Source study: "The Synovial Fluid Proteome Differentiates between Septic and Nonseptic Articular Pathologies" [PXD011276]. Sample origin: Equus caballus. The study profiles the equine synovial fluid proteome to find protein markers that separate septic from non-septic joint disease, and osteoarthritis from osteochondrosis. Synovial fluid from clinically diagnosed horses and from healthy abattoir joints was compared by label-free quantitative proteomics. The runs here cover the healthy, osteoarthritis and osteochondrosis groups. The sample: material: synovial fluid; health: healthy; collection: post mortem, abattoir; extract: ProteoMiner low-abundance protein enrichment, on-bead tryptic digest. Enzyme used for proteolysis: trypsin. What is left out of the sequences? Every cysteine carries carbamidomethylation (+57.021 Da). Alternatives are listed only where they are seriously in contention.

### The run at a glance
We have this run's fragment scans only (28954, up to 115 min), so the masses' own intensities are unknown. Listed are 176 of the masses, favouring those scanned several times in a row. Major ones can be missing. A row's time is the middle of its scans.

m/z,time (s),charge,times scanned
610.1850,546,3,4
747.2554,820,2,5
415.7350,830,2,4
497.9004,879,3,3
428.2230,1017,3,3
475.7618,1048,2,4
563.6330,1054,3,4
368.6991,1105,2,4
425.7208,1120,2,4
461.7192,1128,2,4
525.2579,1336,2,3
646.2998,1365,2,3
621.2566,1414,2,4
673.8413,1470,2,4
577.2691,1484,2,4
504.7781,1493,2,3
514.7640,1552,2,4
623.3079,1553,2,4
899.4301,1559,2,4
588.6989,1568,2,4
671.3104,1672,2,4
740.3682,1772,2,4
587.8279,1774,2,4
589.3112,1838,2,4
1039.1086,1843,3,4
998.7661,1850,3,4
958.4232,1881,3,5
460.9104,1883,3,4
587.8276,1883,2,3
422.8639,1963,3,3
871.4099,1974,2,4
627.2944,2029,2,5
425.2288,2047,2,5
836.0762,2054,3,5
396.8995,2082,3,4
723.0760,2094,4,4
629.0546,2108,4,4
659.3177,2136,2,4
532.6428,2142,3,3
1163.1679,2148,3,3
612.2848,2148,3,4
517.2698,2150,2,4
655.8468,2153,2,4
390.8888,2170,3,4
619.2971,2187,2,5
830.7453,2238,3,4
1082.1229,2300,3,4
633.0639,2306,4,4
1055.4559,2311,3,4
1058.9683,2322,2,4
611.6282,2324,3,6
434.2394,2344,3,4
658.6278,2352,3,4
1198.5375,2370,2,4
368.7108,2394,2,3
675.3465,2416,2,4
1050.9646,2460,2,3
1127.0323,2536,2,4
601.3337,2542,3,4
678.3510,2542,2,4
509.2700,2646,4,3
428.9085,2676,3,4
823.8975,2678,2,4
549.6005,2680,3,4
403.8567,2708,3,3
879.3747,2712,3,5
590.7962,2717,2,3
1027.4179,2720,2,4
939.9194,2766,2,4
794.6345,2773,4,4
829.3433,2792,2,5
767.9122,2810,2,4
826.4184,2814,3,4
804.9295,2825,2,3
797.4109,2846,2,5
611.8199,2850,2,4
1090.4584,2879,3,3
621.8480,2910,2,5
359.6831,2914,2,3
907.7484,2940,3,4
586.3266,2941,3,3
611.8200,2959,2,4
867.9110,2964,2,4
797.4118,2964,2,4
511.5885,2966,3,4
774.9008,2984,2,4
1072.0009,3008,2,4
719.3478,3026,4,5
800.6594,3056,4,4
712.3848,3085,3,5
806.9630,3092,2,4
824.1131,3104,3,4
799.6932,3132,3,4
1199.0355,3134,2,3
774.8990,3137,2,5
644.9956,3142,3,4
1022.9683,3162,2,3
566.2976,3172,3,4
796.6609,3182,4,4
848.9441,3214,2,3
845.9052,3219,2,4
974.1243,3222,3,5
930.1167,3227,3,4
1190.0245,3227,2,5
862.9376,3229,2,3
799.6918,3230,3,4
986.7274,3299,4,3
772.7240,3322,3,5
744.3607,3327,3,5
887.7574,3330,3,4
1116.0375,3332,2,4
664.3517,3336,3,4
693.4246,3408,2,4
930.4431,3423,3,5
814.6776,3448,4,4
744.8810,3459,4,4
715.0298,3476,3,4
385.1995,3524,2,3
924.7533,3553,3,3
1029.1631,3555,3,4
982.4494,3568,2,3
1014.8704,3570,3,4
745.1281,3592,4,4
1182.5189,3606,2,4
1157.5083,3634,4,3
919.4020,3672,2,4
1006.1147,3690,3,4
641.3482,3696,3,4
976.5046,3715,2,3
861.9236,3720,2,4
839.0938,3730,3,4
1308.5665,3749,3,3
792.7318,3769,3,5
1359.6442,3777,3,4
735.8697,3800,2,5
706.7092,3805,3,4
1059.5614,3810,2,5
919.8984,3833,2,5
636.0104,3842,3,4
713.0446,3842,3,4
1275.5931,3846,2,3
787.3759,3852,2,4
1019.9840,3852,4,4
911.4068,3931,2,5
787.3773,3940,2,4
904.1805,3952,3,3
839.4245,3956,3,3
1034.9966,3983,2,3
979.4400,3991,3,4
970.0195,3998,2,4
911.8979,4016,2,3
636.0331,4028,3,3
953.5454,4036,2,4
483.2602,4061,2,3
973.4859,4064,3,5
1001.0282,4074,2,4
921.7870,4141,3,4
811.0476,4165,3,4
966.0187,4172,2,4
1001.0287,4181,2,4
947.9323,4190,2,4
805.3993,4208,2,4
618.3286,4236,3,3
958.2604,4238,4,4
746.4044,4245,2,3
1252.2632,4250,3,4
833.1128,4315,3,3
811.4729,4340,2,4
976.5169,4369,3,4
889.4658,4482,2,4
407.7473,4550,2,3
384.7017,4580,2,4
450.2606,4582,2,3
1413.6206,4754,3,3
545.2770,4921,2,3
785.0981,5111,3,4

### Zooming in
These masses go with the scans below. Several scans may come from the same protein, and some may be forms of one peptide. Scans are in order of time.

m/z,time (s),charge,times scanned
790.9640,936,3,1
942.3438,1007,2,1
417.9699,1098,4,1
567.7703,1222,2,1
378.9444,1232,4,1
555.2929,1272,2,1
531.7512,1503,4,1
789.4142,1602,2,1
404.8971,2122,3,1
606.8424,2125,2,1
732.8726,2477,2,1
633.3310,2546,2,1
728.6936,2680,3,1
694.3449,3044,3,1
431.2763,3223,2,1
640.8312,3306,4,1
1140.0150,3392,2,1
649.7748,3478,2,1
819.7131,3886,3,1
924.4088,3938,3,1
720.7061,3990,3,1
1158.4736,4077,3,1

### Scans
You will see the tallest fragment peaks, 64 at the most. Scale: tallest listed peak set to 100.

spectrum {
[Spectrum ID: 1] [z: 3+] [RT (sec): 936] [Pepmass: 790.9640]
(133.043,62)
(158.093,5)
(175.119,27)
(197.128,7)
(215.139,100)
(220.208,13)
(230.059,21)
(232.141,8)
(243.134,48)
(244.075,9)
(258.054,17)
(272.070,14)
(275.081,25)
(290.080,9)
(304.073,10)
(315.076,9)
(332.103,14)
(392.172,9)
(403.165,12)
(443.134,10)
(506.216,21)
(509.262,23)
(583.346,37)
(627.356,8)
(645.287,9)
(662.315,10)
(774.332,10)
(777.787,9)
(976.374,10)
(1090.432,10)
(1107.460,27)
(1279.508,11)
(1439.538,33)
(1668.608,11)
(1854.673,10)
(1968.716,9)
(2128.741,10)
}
Matches: {"LECNGENDCGDNSDERNCGR": 0.99}
Explained peaks: 215.139 (a2) | 133.043 (immonium C(cam)) | 243.134 (b2) | 1439.538 (y12) | 175.119 (y1) | 1107.460 (y9) | 275.081 (int(CN)) | 506.216 (y4) | 332.103 (int(CNG)) | 272.070 (int(EC-18)) | 403.165 (b3) | 1668.608 (y14) | 1279.508 (y11) | 774.332 (y6-17) | 1090.432 (y9-17) | 662.315 (y5) | 2128.741 (y18) | 1854.673 (y16) | 290.080 (int(EC)) | 392.172 (y3) | 1968.716 (y17) | 645.287 (y5-17) | 777.787 (y13^2) | 232.141 (y2) | 158.093 (y1-17)

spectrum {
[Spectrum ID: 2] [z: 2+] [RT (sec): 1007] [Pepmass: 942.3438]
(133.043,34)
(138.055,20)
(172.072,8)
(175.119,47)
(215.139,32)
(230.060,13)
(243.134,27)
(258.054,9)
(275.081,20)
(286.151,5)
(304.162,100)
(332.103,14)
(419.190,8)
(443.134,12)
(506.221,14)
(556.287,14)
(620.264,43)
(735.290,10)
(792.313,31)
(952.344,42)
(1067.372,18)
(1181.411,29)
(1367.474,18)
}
Relative to scan 1, the neutral mass is about 487.20 Da lighter. The peaks in common include that scan's b2 and y1. Shifted by that mass: scan 1's y9 to 620.264 (y5 here), y11 to 792.313 (y7 here), y12 to 952.344 (y8 here), y14 to 1181.411 (y10 here), y16 to 1367.474 (y12 here).
Matches: {"LECNGENDCGDNSDER": 0.99}
Explained peaks: 304.162 (y2) | 175.119 (y1) | 620.264 (y5) | 952.344 (y8) | 133.043 (immonium C(cam)) | 215.139 (a2) | 792.313 (y7) | 1181.411 (y10) | 243.134 (b2) | 275.081 (int(CN)) | 1367.474 (y12) | 1067.372 (y9) | 332.103 (int(CNG)) | 506.221 (y4) | 735.290 (y6) | 172.072 (int(NG)) | 419.190 (y3) | 286.151 (y2-18)

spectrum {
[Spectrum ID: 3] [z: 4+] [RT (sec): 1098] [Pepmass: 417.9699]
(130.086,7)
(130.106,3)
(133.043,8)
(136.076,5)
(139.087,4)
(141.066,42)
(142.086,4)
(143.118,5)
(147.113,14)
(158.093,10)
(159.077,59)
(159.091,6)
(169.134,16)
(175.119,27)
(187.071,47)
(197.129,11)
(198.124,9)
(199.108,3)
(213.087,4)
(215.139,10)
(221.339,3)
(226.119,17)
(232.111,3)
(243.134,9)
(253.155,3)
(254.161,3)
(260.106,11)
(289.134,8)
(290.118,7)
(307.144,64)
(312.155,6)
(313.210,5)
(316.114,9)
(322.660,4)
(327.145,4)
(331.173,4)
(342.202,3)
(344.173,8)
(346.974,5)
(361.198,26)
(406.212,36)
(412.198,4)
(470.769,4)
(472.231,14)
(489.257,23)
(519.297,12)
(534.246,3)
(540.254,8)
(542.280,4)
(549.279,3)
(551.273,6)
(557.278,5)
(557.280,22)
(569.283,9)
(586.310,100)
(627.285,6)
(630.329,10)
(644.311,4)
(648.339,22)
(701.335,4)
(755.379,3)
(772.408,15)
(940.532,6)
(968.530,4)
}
Matches: {"RREDSKPVDPQWR": 0.99}
Explained peaks: 586.310 (y4) | 175.119 (y1) | 361.198 (y2) | 489.257 (y3) | 557.280 (b4) | 772.408 (b6) | 472.231 (y3-17) | 158.093 (y1-17) | 569.283 (y4-17) | 344.173 (y2-17) | 540.254 (b4-17) | 159.091 (immonium W) | 940.532 (a8) | 627.285 (b5-17) | 312.155 (int(PVD)) | 313.210 (b2) | 644.311 (b5) | 701.335 (y5) | 412.198 (int(PQW)) | 968.530 (b8) | 322.660 (b5^2) | 542.280 (b9^2) | 755.379 (b6-17)

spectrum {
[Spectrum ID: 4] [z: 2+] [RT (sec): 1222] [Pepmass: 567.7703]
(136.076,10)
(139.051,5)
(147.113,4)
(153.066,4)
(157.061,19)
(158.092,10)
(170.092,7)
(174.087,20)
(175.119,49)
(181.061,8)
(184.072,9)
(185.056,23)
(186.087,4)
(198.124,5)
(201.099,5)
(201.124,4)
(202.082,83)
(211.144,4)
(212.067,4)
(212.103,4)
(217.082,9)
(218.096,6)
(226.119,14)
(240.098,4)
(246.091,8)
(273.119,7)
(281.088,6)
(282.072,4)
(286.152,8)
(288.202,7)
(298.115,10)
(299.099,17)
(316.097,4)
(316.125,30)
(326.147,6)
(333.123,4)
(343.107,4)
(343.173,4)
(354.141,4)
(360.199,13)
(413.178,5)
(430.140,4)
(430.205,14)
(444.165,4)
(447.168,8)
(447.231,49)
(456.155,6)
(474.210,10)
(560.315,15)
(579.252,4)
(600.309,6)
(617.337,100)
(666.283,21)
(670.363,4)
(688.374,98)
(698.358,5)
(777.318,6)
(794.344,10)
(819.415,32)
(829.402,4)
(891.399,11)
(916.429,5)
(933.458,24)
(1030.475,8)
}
Matches: {"NSNMAGISGQR": 0.99}
Explained peaks: 617.337 (y6) | 688.374 (y7) | 202.082 (b2) | 447.231 (y4) | 175.119 (y1) | 819.415 (y8) | 316.125 (b3) | 933.458 (y9) | 185.056 (b2-17) | 174.087 (a2) | 299.099 (b3-17) | 560.315 (y5) | 430.205 (y4-17) | 360.199 (y3) | 298.115 (b3-18) | 158.092 (y1-17) | 184.072 (b2-18) | 286.152 (y2-17) | 447.168 (b4) | 246.091 (int(NM)) | 273.119 (int(SGQ)) | 600.309 (y6-17) | 218.096 (int(NM-28)) | 916.429 (y9-17) | 201.124 (int(IS)) | 430.140 (b4-17) | 343.173 (y3-17) | 670.363 (y7-18) | 186.087 (int(GQ)) | 333.123 (int(SNM))

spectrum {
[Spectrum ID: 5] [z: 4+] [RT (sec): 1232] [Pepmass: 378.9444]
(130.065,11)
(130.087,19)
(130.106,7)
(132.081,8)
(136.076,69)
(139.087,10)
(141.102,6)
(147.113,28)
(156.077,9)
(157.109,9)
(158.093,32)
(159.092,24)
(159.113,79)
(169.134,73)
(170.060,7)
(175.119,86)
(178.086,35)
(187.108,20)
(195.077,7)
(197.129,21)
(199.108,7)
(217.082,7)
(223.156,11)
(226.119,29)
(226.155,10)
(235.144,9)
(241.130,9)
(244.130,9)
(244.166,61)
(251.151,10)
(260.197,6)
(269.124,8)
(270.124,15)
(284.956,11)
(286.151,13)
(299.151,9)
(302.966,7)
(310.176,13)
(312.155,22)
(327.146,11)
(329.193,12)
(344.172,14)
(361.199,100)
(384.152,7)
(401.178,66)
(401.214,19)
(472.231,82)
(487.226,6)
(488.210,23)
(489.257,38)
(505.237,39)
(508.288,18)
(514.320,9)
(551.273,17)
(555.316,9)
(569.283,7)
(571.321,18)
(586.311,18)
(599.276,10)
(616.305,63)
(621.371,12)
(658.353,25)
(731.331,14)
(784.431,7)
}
Against scan 3, this peptide measures about 156.10 Da lighter. The peaks in common include that scan's y1, y2, y3 and y4. Moved by the same mass: that scan's b4 to 401.178 (b3 here), b5 to 488.210 (b4 here), b6 to 616.305 (b5 here).
Matches: {"REDSKPVDPQWR": 0.99}
Explained peaks: 361.199 (y2) | 175.119 (y1) | 472.231 (y3-17) | 169.134 (int(PV-28)) | 401.178 (b3) | 616.305 (b5) | 489.257 (y3) | 158.093 (y1-17) | 226.119 (int(PQ)) | 159.092 (immonium W) | 488.210 (b4) | 312.155 (int(PVD)) | 197.129 (int(PV)) | 586.311 (y4) | 344.172 (y2-17) | 286.151 (b2) | 226.155 (int(KP)) | 599.276 (b5-17) | 157.109 (y1-18) | 269.124 (b2-17) | 569.283 (y4-17) | 384.152 (b3-17)

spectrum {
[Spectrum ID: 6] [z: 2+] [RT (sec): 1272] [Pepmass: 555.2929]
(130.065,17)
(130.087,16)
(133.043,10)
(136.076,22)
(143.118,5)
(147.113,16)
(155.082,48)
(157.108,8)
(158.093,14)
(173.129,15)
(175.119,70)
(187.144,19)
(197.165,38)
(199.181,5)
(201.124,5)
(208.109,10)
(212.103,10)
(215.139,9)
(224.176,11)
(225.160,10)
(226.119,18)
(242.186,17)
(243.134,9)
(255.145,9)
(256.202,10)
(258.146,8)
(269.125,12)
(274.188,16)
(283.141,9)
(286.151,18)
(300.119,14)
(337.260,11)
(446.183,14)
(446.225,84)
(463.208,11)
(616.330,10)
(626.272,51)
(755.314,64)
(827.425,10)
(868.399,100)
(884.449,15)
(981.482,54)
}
Matches: {"KLIEYCQR": 0.99}
Explained peaks: 868.399 (y6) | 175.119 (y1) | 755.314 (y5) | 981.482 (y7) | 626.272 (y4) | 136.076 (immonium Y) | 286.151 (y2-17) | 242.186 (b2) | 446.183 (y3-17) | 158.093 (y1-17) | 224.176 (b2-18) | 463.208 (y3) | 337.260 (b3-18) | 133.043 (immonium C(cam)) | 225.160 (b2-17) | 215.139 (int(IE-28)) | 243.134 (int(IE)) | 157.108 (y1-18)

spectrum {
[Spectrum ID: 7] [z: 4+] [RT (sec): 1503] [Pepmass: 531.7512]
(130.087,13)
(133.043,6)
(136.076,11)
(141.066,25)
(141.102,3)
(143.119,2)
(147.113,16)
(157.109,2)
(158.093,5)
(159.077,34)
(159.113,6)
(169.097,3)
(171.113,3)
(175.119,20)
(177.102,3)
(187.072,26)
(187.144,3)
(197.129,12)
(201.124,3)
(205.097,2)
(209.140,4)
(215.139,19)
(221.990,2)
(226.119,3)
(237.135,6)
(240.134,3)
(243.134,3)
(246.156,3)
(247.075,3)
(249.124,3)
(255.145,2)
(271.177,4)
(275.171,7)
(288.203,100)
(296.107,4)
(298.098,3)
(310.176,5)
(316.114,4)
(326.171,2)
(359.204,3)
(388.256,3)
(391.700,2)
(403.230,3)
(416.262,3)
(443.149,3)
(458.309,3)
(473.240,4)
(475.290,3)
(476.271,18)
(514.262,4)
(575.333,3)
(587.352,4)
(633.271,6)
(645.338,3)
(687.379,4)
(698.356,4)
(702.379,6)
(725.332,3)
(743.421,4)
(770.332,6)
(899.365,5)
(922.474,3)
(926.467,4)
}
Matches: {"GEEITTRPQNVEHCYYK": 0.99}
Explained peaks: 159.077 (a2) | 187.072 (b2) | 147.113 (y1) | 130.087 (y1-17) | 136.076 (immonium Y) | 133.043 (immonium C(cam)) | 633.271 (y4) | 770.332 (y5) | 899.365 (y6) | 310.176 (y2) | 316.114 (b3) | 473.240 (y3) | 359.204 (int(TTR))

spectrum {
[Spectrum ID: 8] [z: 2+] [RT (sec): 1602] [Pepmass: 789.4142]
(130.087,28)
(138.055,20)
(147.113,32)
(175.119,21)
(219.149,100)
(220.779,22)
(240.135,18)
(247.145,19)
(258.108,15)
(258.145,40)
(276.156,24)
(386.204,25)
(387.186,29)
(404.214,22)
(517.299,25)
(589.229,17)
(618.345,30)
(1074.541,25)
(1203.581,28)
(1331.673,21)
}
Matches: {"FVKEDNNLTLQEK": 0.99}
Explained peaks: 219.149 (a2) | 258.145 (y2-18) | 147.113 (y1) | 618.345 (y5) | 387.186 (y3-17) | 130.087 (y1-17) | 1203.581 (y10) | 386.204 (y3-18) | 517.299 (y4) | 1074.541 (y9) | 276.156 (y2) | 404.214 (y3) | 1331.673 (y11) | 247.145 (b2) | 258.108 (int(QE))

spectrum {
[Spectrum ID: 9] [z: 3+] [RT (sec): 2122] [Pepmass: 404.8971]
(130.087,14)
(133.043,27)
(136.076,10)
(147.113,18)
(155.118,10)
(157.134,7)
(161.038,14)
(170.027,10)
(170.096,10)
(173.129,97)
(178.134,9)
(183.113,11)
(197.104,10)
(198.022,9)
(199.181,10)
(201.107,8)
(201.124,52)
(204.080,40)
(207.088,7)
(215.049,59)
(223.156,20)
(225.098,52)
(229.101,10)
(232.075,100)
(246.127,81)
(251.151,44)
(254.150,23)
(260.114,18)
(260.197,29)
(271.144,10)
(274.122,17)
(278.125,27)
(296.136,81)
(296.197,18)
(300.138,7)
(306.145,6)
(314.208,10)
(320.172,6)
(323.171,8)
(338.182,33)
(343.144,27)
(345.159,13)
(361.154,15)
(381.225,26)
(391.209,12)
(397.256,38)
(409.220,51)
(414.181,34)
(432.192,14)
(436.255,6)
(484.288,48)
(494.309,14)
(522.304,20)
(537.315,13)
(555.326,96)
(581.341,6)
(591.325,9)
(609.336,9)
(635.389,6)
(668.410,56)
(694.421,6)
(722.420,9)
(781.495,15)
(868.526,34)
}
Matches: {"ACISLLASHLK": 0.99}
Explained peaks: 232.075 (b2) | 555.326 (y5) | 296.136 (int(ASH)) | 668.410 (y6) | 409.220 (int(LASH)) | 484.288 (y4) | 204.080 (a2) | 397.256 (y3) | 414.181 (b4-18) | 868.526 (y8) | 338.182 (int(SHL)) | 260.197 (y2) | 133.043 (immonium C(cam)) | 278.125 (int(ASH-18)) | 343.144 (int(CIS-18)) | 296.197 (int(ISL-18)) | 147.113 (y1) | 781.495 (y7) | 361.154 (int(CIS)) | 432.192 (b4) | 130.087 (y1-17) | 345.159 (b3) | 537.315 (y5-18) | 314.208 (int(ISL)) | 320.172 (int(SHL-18))

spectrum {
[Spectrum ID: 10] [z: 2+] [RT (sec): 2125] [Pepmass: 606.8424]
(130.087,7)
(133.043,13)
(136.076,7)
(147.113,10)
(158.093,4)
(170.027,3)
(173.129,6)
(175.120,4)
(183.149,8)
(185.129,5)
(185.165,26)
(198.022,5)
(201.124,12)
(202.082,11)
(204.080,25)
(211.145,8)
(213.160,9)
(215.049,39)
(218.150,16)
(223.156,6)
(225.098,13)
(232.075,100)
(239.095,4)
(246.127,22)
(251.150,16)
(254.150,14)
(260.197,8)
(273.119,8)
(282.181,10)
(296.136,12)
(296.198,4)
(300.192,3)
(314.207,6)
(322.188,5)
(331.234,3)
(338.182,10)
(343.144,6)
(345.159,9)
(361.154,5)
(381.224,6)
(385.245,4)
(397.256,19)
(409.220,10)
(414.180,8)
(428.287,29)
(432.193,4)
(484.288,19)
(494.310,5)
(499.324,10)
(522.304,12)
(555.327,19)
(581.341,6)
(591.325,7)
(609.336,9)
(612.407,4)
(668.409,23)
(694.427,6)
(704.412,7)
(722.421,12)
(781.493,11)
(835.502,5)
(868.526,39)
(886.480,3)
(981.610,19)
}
Same neutral mass as scan 9, at another charge and at about the same time. Shared peaks include that scan's y1, y2, y3, y4, y5, y6, y7 and y8.
Matches: {"ACISLLASHLK": 0.99}
Explained peaks: 232.075 (b2) | 868.526 (y8) | 204.080 (a2) | 668.409 (y6) | 555.327 (y5) | 981.610 (y9) | 484.288 (y4) | 397.256 (y3) | 251.150 (int(HL)) | 133.043 (immonium C(cam)) | 225.098 (int(SH)) | 296.136 (int(ASH)) | 201.124 (int(IS)) | 781.493 (y7) | 338.182 (int(SHL)) | 409.220 (int(LASH)) | 147.113 (y1) | 345.159 (b3) | 414.180 (b4-18) | 260.197 (y2) | 130.087 (y1-17) | 343.144 (int(CIS-18)) | 173.129 (int(IS-28)) | 314.207 (int(ISL)) | 223.156 (int(HL-28)) | 361.154 (int(CIS)) | 185.129 (int(LA)) | 296.198 (int(ISL-18)) | 432.193 (b4) | 385.245 (int(SLLA))

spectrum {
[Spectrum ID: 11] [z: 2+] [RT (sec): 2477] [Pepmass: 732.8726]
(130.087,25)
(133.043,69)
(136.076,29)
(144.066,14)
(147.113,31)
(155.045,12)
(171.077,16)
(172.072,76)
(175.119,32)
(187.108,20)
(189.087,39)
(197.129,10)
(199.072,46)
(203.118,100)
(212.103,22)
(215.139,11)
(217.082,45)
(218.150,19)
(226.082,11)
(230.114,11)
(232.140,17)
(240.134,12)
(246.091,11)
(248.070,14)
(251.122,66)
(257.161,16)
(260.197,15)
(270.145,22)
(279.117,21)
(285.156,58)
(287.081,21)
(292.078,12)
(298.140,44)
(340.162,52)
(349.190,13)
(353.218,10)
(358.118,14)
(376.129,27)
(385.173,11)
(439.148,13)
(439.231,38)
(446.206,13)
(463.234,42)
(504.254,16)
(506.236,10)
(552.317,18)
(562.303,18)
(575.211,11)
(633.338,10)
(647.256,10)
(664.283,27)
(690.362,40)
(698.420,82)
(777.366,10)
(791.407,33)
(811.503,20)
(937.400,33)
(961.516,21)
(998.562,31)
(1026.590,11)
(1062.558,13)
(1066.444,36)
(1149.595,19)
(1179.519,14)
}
Matches: {"DTVSTGLTGAVNMAK": 0.99}
Explained peaks: 285.156 (int(AVN)) | 199.072 (b2-18) | 217.082 (b2) | 298.140 (b3-18) | 463.234 (y4) | 690.362 (y7) | 189.087 (a2) | 791.407 (y8) | 147.113 (y1) | 130.087 (y1-17) | 212.103 (int(TGA-18)) | 961.516 (y10) | 1149.595 (y12) | 218.150 (y2) | 562.303 (y5) | 1062.558 (y11) | 349.190 (y3) | 446.206 (y4-17) | 230.114 (int(TGA)) | 385.173 (b4-18) | 633.338 (y6)

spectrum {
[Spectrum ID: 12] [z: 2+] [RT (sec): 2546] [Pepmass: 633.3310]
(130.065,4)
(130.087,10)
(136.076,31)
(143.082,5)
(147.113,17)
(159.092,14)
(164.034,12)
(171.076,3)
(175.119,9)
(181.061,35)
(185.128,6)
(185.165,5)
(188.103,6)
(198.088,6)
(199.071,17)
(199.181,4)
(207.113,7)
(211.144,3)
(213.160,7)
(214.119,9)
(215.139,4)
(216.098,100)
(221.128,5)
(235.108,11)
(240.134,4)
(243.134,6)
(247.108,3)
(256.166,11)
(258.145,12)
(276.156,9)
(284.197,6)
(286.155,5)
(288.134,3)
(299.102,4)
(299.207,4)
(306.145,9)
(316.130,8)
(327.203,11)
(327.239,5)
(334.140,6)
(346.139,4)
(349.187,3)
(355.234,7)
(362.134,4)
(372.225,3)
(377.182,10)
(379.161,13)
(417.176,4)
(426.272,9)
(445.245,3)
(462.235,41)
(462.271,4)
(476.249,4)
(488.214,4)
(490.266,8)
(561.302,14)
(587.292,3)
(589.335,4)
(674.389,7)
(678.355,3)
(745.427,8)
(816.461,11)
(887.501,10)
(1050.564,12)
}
Matches: {"SQYAAALVWEK": 0.99}
Explained peaks: 216.098 (b2) | 462.235 (y3) | 136.076 (immonium Y) | 199.071 (b2-17) | 147.113 (y1) | 561.302 (y4) | 159.092 (immonium W) | 379.161 (b3) | 258.145 (y2-18) | 1050.564 (y9) | 327.203 (int(AAAL)) | 816.461 (y7) | 256.166 (int(AAL)) | 235.108 (int(YA)) | 887.501 (y8) | 130.087 (y1-17) | 377.182 (int(YAAA)) | 276.156 (y2) | 214.119 (int(AAA)) | 306.145 (int(YAA)) | 745.427 (y6) | 316.130 (int(WE)) | 355.234 (int(AALV)) | 674.389 (y5) | 213.160 (int(LV)) | 207.113 (int(YA-28)) | 188.103 (a2) | 185.128 (int(AL)) | 198.088 (b2-18) | 284.197 (int(ALV)) | 185.165 (int(LV-28)) | 286.155 (int(VW)) | 143.082 (int(AA)) | 362.134 (b3-17) | 288.134 (int(WE-28))

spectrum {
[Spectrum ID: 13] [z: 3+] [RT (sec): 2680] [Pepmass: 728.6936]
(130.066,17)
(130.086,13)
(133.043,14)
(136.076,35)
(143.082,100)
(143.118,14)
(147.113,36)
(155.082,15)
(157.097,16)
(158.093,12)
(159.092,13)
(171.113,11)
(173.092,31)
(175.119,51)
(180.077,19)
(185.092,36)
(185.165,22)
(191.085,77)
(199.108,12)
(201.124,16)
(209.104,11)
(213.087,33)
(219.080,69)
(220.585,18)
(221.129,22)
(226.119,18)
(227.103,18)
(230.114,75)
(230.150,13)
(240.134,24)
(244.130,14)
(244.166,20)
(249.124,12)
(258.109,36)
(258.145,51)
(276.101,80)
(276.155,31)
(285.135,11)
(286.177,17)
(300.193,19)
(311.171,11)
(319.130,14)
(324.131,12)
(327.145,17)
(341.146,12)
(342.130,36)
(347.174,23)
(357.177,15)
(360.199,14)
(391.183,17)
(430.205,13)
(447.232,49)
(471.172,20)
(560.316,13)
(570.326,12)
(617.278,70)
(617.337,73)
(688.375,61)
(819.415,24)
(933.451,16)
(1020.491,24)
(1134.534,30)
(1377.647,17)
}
Against scan 4, this peptide measures about 1049.53 Da heavier. Recurring here: that scan's y1, y3, y4, y5, y6, y7, y8 and y9.
Matches: {"SMGVTALFDKNSNMAGISGQR": 0.99}
Explained peaks: 276.101 (b3) | 191.085 (a2) | 617.337 (y6) | 219.080 (b2) | 688.375 (y7) | 258.145 (int(GVT)) | 175.119 (y1) | 447.232 (y4) | 1134.534 (y11) | 1020.491 (y10) | 819.415 (y8) | 240.134 (int(GVT-18)) | 286.177 (int(TAL)) | 1377.647 (y13) | 933.451 (y9) | 360.199 (y3) | 430.205 (y4-17) | 560.316 (y5) | 158.093 (y1-17)

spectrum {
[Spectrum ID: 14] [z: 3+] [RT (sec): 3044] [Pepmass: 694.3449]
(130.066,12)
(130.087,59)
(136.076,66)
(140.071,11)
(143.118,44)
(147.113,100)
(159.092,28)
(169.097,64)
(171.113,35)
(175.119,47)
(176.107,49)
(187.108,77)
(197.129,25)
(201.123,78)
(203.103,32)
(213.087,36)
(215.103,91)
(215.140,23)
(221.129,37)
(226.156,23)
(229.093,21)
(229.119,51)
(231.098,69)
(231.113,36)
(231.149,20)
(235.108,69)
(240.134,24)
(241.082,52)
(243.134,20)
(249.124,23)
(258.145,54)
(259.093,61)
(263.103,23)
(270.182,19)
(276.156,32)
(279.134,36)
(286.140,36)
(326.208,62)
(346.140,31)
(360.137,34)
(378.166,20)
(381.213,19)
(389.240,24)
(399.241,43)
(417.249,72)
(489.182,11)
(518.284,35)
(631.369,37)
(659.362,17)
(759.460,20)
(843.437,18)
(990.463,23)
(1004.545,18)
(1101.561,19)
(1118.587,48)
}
Matches: {"VDFTEEEINNMKIELEK": 0.99}
Explained peaks: 147.113 (y1) | 215.103 (b2) | 187.108 (a2) | 130.087 (y1-17) | 258.145 (y2-18) | 1118.587 (y9) | 631.369 (y5) | 518.284 (y4) | 360.137 (int(NNM)) | 276.156 (y2) | 389.240 (y3) | 378.166 (int(FTE)) | 759.460 (y6) | 1101.561 (y9-17) | 1004.545 (y8) | 489.182 (int(TEEE))

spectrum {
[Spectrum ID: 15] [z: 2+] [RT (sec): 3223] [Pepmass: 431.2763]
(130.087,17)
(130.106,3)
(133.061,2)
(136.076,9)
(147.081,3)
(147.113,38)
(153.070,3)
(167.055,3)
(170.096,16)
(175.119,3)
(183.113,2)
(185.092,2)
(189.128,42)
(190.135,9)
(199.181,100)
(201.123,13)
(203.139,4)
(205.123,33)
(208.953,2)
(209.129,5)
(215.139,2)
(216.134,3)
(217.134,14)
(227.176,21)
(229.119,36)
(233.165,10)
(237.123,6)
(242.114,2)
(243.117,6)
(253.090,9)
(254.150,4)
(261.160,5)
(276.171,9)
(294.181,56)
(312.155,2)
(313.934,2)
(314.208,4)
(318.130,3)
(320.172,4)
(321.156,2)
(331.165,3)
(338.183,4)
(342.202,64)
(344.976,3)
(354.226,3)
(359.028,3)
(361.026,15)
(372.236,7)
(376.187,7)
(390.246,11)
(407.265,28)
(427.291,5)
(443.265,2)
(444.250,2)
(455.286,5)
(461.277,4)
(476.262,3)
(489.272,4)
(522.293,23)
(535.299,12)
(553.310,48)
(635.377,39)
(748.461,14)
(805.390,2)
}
Matches: {"IIIDLFK": 0.99}
Explained peaks: 199.181 (a2) | 342.202 (int(IID)) | 294.181 (y2) | 635.377 (y5) | 147.113 (y1) | 229.119 (int(ID)) | 407.265 (y3) | 522.293 (y4) | 227.176 (b2) | 130.087 (y1-17) | 748.461 (y6) | 201.123 (int(ID-28)) | 233.165 (int(LF-28)) | 276.171 (y2-18) | 376.187 (int(DLF)) | 427.291 (a4) | 455.286 (b4) | 261.160 (int(LF)) | 489.272 (int(IDLF))

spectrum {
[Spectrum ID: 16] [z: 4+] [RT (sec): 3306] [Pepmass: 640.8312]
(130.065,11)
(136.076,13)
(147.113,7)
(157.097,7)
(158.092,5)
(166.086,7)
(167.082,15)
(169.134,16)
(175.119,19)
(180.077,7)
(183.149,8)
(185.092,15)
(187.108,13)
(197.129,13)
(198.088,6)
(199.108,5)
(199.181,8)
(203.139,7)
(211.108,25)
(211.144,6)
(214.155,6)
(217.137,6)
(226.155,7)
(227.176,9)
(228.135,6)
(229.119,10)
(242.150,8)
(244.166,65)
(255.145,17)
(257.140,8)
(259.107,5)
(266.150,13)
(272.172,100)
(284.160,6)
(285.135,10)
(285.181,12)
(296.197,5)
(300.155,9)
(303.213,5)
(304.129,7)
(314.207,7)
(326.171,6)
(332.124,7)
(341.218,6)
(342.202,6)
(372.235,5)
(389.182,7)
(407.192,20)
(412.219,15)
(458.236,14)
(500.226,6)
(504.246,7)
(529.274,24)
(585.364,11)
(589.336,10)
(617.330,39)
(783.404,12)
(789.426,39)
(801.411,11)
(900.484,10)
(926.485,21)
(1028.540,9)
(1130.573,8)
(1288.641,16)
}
Matches: {"KYDPIPSVQLMGTGFHFLAGEPR": 0.99}
Explained peaks: 272.172 (y2) | 617.330 (b5) | 789.426 (y7) | 529.274 (y5) | 926.485 (y8) | 407.192 (b3) | 175.119 (y1) | 255.145 (y2-17) | 1288.641 (y12) | 167.082 (int(PS-18)) | 185.092 (int(PS)) | 412.219 (int(PSVQ)) | 458.236 (y4) | 187.108 (int(SV)) | 136.076 (immonium Y) | 266.150 (int(PSV-18)) | 783.404 (b7-18) | 801.411 (b7) | 589.336 (a5) | 900.484 (b8) | 285.135 (int(FH)) | 1028.540 (b9) | 183.149 (int(PI-28)) | 242.150 (int(QL)) | 1130.573 (y10) | 257.140 (int(FH-28)) | 157.097 (int(PS-28)) | 389.182 (b3-18) | 504.246 (b4) | 214.155 (int(QL-28)) | 284.160 (int(PSV)) | 228.135 (int(VQ)) | 211.144 (int(PI)) | 341.218 (int(VQL)) | 326.171 (int(DPI)) | 158.092 (y1-17)

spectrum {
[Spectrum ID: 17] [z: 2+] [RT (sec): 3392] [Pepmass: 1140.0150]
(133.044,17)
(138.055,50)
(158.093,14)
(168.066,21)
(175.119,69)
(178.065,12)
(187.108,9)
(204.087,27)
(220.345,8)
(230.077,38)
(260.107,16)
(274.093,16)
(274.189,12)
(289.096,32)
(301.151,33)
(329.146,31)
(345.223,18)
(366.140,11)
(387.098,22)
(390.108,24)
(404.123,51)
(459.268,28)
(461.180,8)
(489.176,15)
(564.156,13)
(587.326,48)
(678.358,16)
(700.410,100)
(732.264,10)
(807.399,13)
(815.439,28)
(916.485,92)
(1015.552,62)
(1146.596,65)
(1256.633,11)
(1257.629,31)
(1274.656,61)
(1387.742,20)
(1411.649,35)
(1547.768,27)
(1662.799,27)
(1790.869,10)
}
Matches: {"GGDVCQDCIQMVTDIQNAVR": 0.99}
Explained peaks: 700.410 (y6) | 916.485 (y8) | 175.119 (y1) | 1146.596 (y10) | 1015.552 (y9) | 1274.656 (y11) | 404.123 (int(CQD)) | 587.326 (y5) | 230.077 (b3) | 301.151 (a4) | 289.096 (int(CQ)) | 329.146 (b4) | 1257.629 (y11-17) | 815.439 (y7) | 459.268 (y4) | 1662.799 (y14) | 1547.768 (y13) | 1387.742 (y12) | 345.223 (y3) | 133.044 (immonium C(cam)) | 260.107 (int(VC)) | 489.176 (b5) | 158.093 (y1-17) | 564.156 (int(CQDC)) | 274.189 (y2) | 1256.633 (y11-18) | 1790.869 (y15) | 732.264 (b7) | 461.180 (a5)

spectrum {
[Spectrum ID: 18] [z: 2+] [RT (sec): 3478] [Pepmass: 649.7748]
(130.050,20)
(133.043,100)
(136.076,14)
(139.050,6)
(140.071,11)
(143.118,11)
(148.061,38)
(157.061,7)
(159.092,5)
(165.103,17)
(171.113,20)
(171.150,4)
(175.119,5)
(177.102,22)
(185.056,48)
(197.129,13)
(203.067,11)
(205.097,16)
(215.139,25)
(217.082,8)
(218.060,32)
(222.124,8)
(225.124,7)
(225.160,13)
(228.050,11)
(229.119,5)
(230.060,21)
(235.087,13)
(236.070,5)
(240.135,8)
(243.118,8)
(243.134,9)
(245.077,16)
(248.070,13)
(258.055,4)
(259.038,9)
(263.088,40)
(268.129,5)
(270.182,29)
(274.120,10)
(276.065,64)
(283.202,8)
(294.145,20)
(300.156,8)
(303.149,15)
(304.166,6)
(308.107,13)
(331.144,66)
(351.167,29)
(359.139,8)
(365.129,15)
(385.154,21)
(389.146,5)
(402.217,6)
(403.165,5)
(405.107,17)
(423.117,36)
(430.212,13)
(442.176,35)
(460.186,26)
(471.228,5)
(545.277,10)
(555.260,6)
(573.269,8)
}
Matches: {"EICGLVGFCDE": 0.99}
Explained peaks: 133.043 (immonium C(cam)) | 331.144 (int(ICG)) | 263.088 (y2) | 148.061 (y1) | 423.117 (y3) | 442.176 (b4-18) | 270.182 (int(GLV)) | 460.186 (b4) | 215.139 (a2) | 385.154 (b3-18) | 130.050 (y1-18) | 405.107 (y3-18) | 245.077 (y2-18) | 365.129 (int(GFC)) | 430.212 (int(CGLV)) | 545.277 (a5) | 243.134 (b2) | 573.269 (b5) | 225.124 (b2-18) | 555.260 (b5-18) | 304.166 (int(VGF)) | 403.165 (b3)

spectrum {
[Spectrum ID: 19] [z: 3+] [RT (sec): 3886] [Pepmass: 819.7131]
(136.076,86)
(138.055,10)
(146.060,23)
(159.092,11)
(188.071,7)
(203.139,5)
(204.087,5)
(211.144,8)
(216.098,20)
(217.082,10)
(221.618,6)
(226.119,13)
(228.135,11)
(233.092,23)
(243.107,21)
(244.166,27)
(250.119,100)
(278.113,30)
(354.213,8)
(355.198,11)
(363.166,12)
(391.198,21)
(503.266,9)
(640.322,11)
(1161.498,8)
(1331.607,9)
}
Matches: {"NYINQYSEIAVQMMMHMQPK via the M+1 peak": 0.85}
Explained peaks: 250.119 (a2) | 136.076 (immonium Y) | 278.113 (b2) | 244.166 (y2) | 243.107 (int(NQ)) | 391.198 (b3) | 226.119 (int(QP)) | 355.198 (y3-17) | 640.322 (y5) | 228.135 (int(IN)) | 217.082 (int(SE)) | 1331.607 (y11) | 503.266 (y4) | 1161.498 (y9) | 354.213 (y3-18)

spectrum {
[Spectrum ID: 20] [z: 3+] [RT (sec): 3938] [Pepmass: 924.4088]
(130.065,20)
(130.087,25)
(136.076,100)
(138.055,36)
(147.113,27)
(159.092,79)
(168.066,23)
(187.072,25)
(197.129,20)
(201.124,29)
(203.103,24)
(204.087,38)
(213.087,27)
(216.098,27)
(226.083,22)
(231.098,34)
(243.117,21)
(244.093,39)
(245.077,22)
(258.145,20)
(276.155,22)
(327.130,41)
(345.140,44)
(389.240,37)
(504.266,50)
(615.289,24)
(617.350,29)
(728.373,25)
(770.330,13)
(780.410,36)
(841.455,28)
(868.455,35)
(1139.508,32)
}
Matches: {"ENTVTNEWITEGEEDEDYLDLEK": 0.90}
Explained peaks: 136.076 (immonium Y) | 159.092 (immonium W) | 504.266 (y4) | 345.140 (b3) | 327.130 (b3-18) | 244.093 (b2) | 389.240 (y3) | 780.410 (y6) | 231.098 (int(TE)) | 1139.508 (y9) | 201.124 (int(TV)) | 617.350 (y5) | 216.098 (a2) | 213.087 (int(TE-18)) | 147.113 (y1) | 187.072 (int(EG)) | 130.087 (y1-17) | 203.103 (int(TE-28)) | 276.155 (y2) | 226.083 (b2-18) | 245.077 (int(ED)) | 258.145 (y2-18) | 770.330 (b7-18)

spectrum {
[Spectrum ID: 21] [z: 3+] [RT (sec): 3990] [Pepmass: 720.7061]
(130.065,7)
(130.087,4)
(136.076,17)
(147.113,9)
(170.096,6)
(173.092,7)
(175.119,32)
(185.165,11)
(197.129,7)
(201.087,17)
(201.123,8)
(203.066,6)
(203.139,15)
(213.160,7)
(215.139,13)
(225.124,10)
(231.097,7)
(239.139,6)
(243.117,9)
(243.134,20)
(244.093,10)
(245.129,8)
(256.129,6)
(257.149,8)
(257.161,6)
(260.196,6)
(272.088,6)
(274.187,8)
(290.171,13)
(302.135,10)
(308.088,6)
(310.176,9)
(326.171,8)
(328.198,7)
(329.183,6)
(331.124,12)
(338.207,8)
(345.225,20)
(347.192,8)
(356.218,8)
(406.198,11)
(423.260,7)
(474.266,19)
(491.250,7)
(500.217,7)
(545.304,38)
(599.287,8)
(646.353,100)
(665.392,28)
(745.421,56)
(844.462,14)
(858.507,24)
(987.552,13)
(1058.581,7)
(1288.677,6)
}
Matches: {"GADSSVLELTEAELVTAEAVR": 0.99}
Explained peaks: 646.353 (y6) | 745.421 (y7) | 545.304 (y5) | 175.119 (y1) | 858.507 (y8) | 243.134 (int(LE)) | 345.225 (y3) | 474.266 (y4) | 201.087 (int(EA)) | 987.552 (y9) | 215.139 (int(LT)) | 331.124 (b4) | 185.165 (int(VL-28)) | 244.093 (b3) | 302.135 (int(TEA)) | 225.124 (int(LE-18)) | 356.218 (int(LEL)) | 201.123 (int(VT)) | 274.187 (y2) | 338.207 (int(LEL-18)) | 173.092 (int(TA)) | 197.129 (int(LT-18)) | 213.160 (int(VL)) | 231.097 (int(TE)) | 1058.581 (y10) | 328.198 (y3-17) | 257.161 (y2-17) | 203.066 (int(DS)) | 1288.677 (y12)

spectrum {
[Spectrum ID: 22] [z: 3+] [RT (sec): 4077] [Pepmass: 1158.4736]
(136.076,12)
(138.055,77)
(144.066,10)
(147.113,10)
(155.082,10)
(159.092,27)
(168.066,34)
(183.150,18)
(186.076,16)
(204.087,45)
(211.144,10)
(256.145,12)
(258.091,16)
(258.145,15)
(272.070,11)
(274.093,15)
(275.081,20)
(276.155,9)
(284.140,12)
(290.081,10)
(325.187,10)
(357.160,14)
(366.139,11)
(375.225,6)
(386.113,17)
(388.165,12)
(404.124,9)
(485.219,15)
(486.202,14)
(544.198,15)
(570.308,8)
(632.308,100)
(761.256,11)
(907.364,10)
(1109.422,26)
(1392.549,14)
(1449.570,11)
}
Matches: {"ECNWQTCPINCLLGDYGPWSDCDPCVEK": 0.90}
Explained peaks: 632.308 (y5) | 159.092 (immonium W) | 1109.422 (y9) | 275.081 (int(CN)) | 183.150 (int(PI-28)) | 386.113 (b3-18) | 258.091 (int(CP)) | 485.219 (int(CPIN)) | 258.145 (y2-18) | 1392.549 (y11) | 357.160 (int(PCV)) | 486.202 (int(PWSD)) | 256.145 (int(PW-28)) | 136.076 (immonium Y) | 388.165 (int(INC)) | 284.140 (int(PW)) | 272.070 (b2-18) | 761.256 (int(PWSDCD)) | 1449.570 (y12) | 290.081 (b2) | 907.364 (y7) | 147.113 (y1) | 325.187 (int(PIN)) | 155.082 (int(GP)) | 211.144 (int(PI)) | 276.155 (y2) | 404.124 (b3) | 375.225 (y3)

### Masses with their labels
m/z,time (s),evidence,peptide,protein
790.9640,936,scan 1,LECNGENDCGDNSDERNCGR,Complement component C6 (A0A5F5PZ48)
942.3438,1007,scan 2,LECNGENDCGDNSDER,Complement component C6 (A0A5F5PZ48)
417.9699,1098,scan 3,RREDSKPVDPQWR,SERPIND1
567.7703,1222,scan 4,NSNMAGISGQR,SERPIND1
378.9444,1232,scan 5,REDSKPVDPQWR,SERPIND1
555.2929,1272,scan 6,KLIEYCQR,ALDH1L1
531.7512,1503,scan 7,GEEITTRPQNVEHCYYK,ADAMDEC1
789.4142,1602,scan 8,FVKEDNNLTLQEK,IQGAP1
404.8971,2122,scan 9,ACISLLASHLK,APRT
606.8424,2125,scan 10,ACISLLASHLK,APRT
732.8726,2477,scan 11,DTVSTGLTGAVNMAK,PLIN4
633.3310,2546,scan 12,SQYAAALVWEK,Complement component C6 (A0A5F5PZ48)
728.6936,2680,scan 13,SMGVTALFDKNSNMAGISGQR,SERPIND1
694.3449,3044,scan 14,VDFTEEEINNMKIELEK,IQGAP1
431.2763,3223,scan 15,IIIDLFK,SERPIND1
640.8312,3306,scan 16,KYDPIPSVQLMGTGFHFLAGEPR,Complement component C6 (A0A5F5PZ48)
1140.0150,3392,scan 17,GGDVCQDCIQMVTDIQNAVR,PSAP
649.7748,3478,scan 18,EICGLVGFCDE,PSAP
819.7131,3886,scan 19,NYINQYSEIAVQMMMHMQPK via the M+1 peak,PSAP
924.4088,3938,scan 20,ENTVTNEWITEGEEDEDYLDLEK,SERPIND1
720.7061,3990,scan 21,GADSSVLELTEAELVTAEAVR,ALDH1L1
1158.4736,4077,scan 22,ECNWQTCPINCLLGDYGPWSDCDPCVEK,Complement component C6 (A0A5F5PZ48)

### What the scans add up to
- Scans 1, 2, 12, 16 and 22: 5 peptides of Complement component C6 (C6, A0A5F5PZ48). These scans cover residues 92-119, 176-195, 203-225 and 469-479 of its 954 residues.
- Scans 3, 4, 5, 13, 15 and 20: 6 peptides of Serpin family D member 1 (SERPIND1, F7BM31). These scans cover residues 30-42, 61-83 and 408-435 of its 496 residues.
- Scans 6 and 21: 2 peptides of 10-formyltetrahydrofolate dehydrogenase (ALDH1L1, H9H007). These scans cover residues 320-340 and 769-776 of its 914 residues.
- Scans 8 and 14: 2 peptides of Ras GTPase-activating-like protein IQGAP1 (IQGAP1, A0A3Q2HXB2). These scans cover residues 367-383 and 1635-1647 of its 1849 residues.
- Scans 17, 18 and 19: 3 peptides of Prosaposin (PSAP, F6YQM5). These scans cover residues 194-213 and 243-273 of its 551 residues.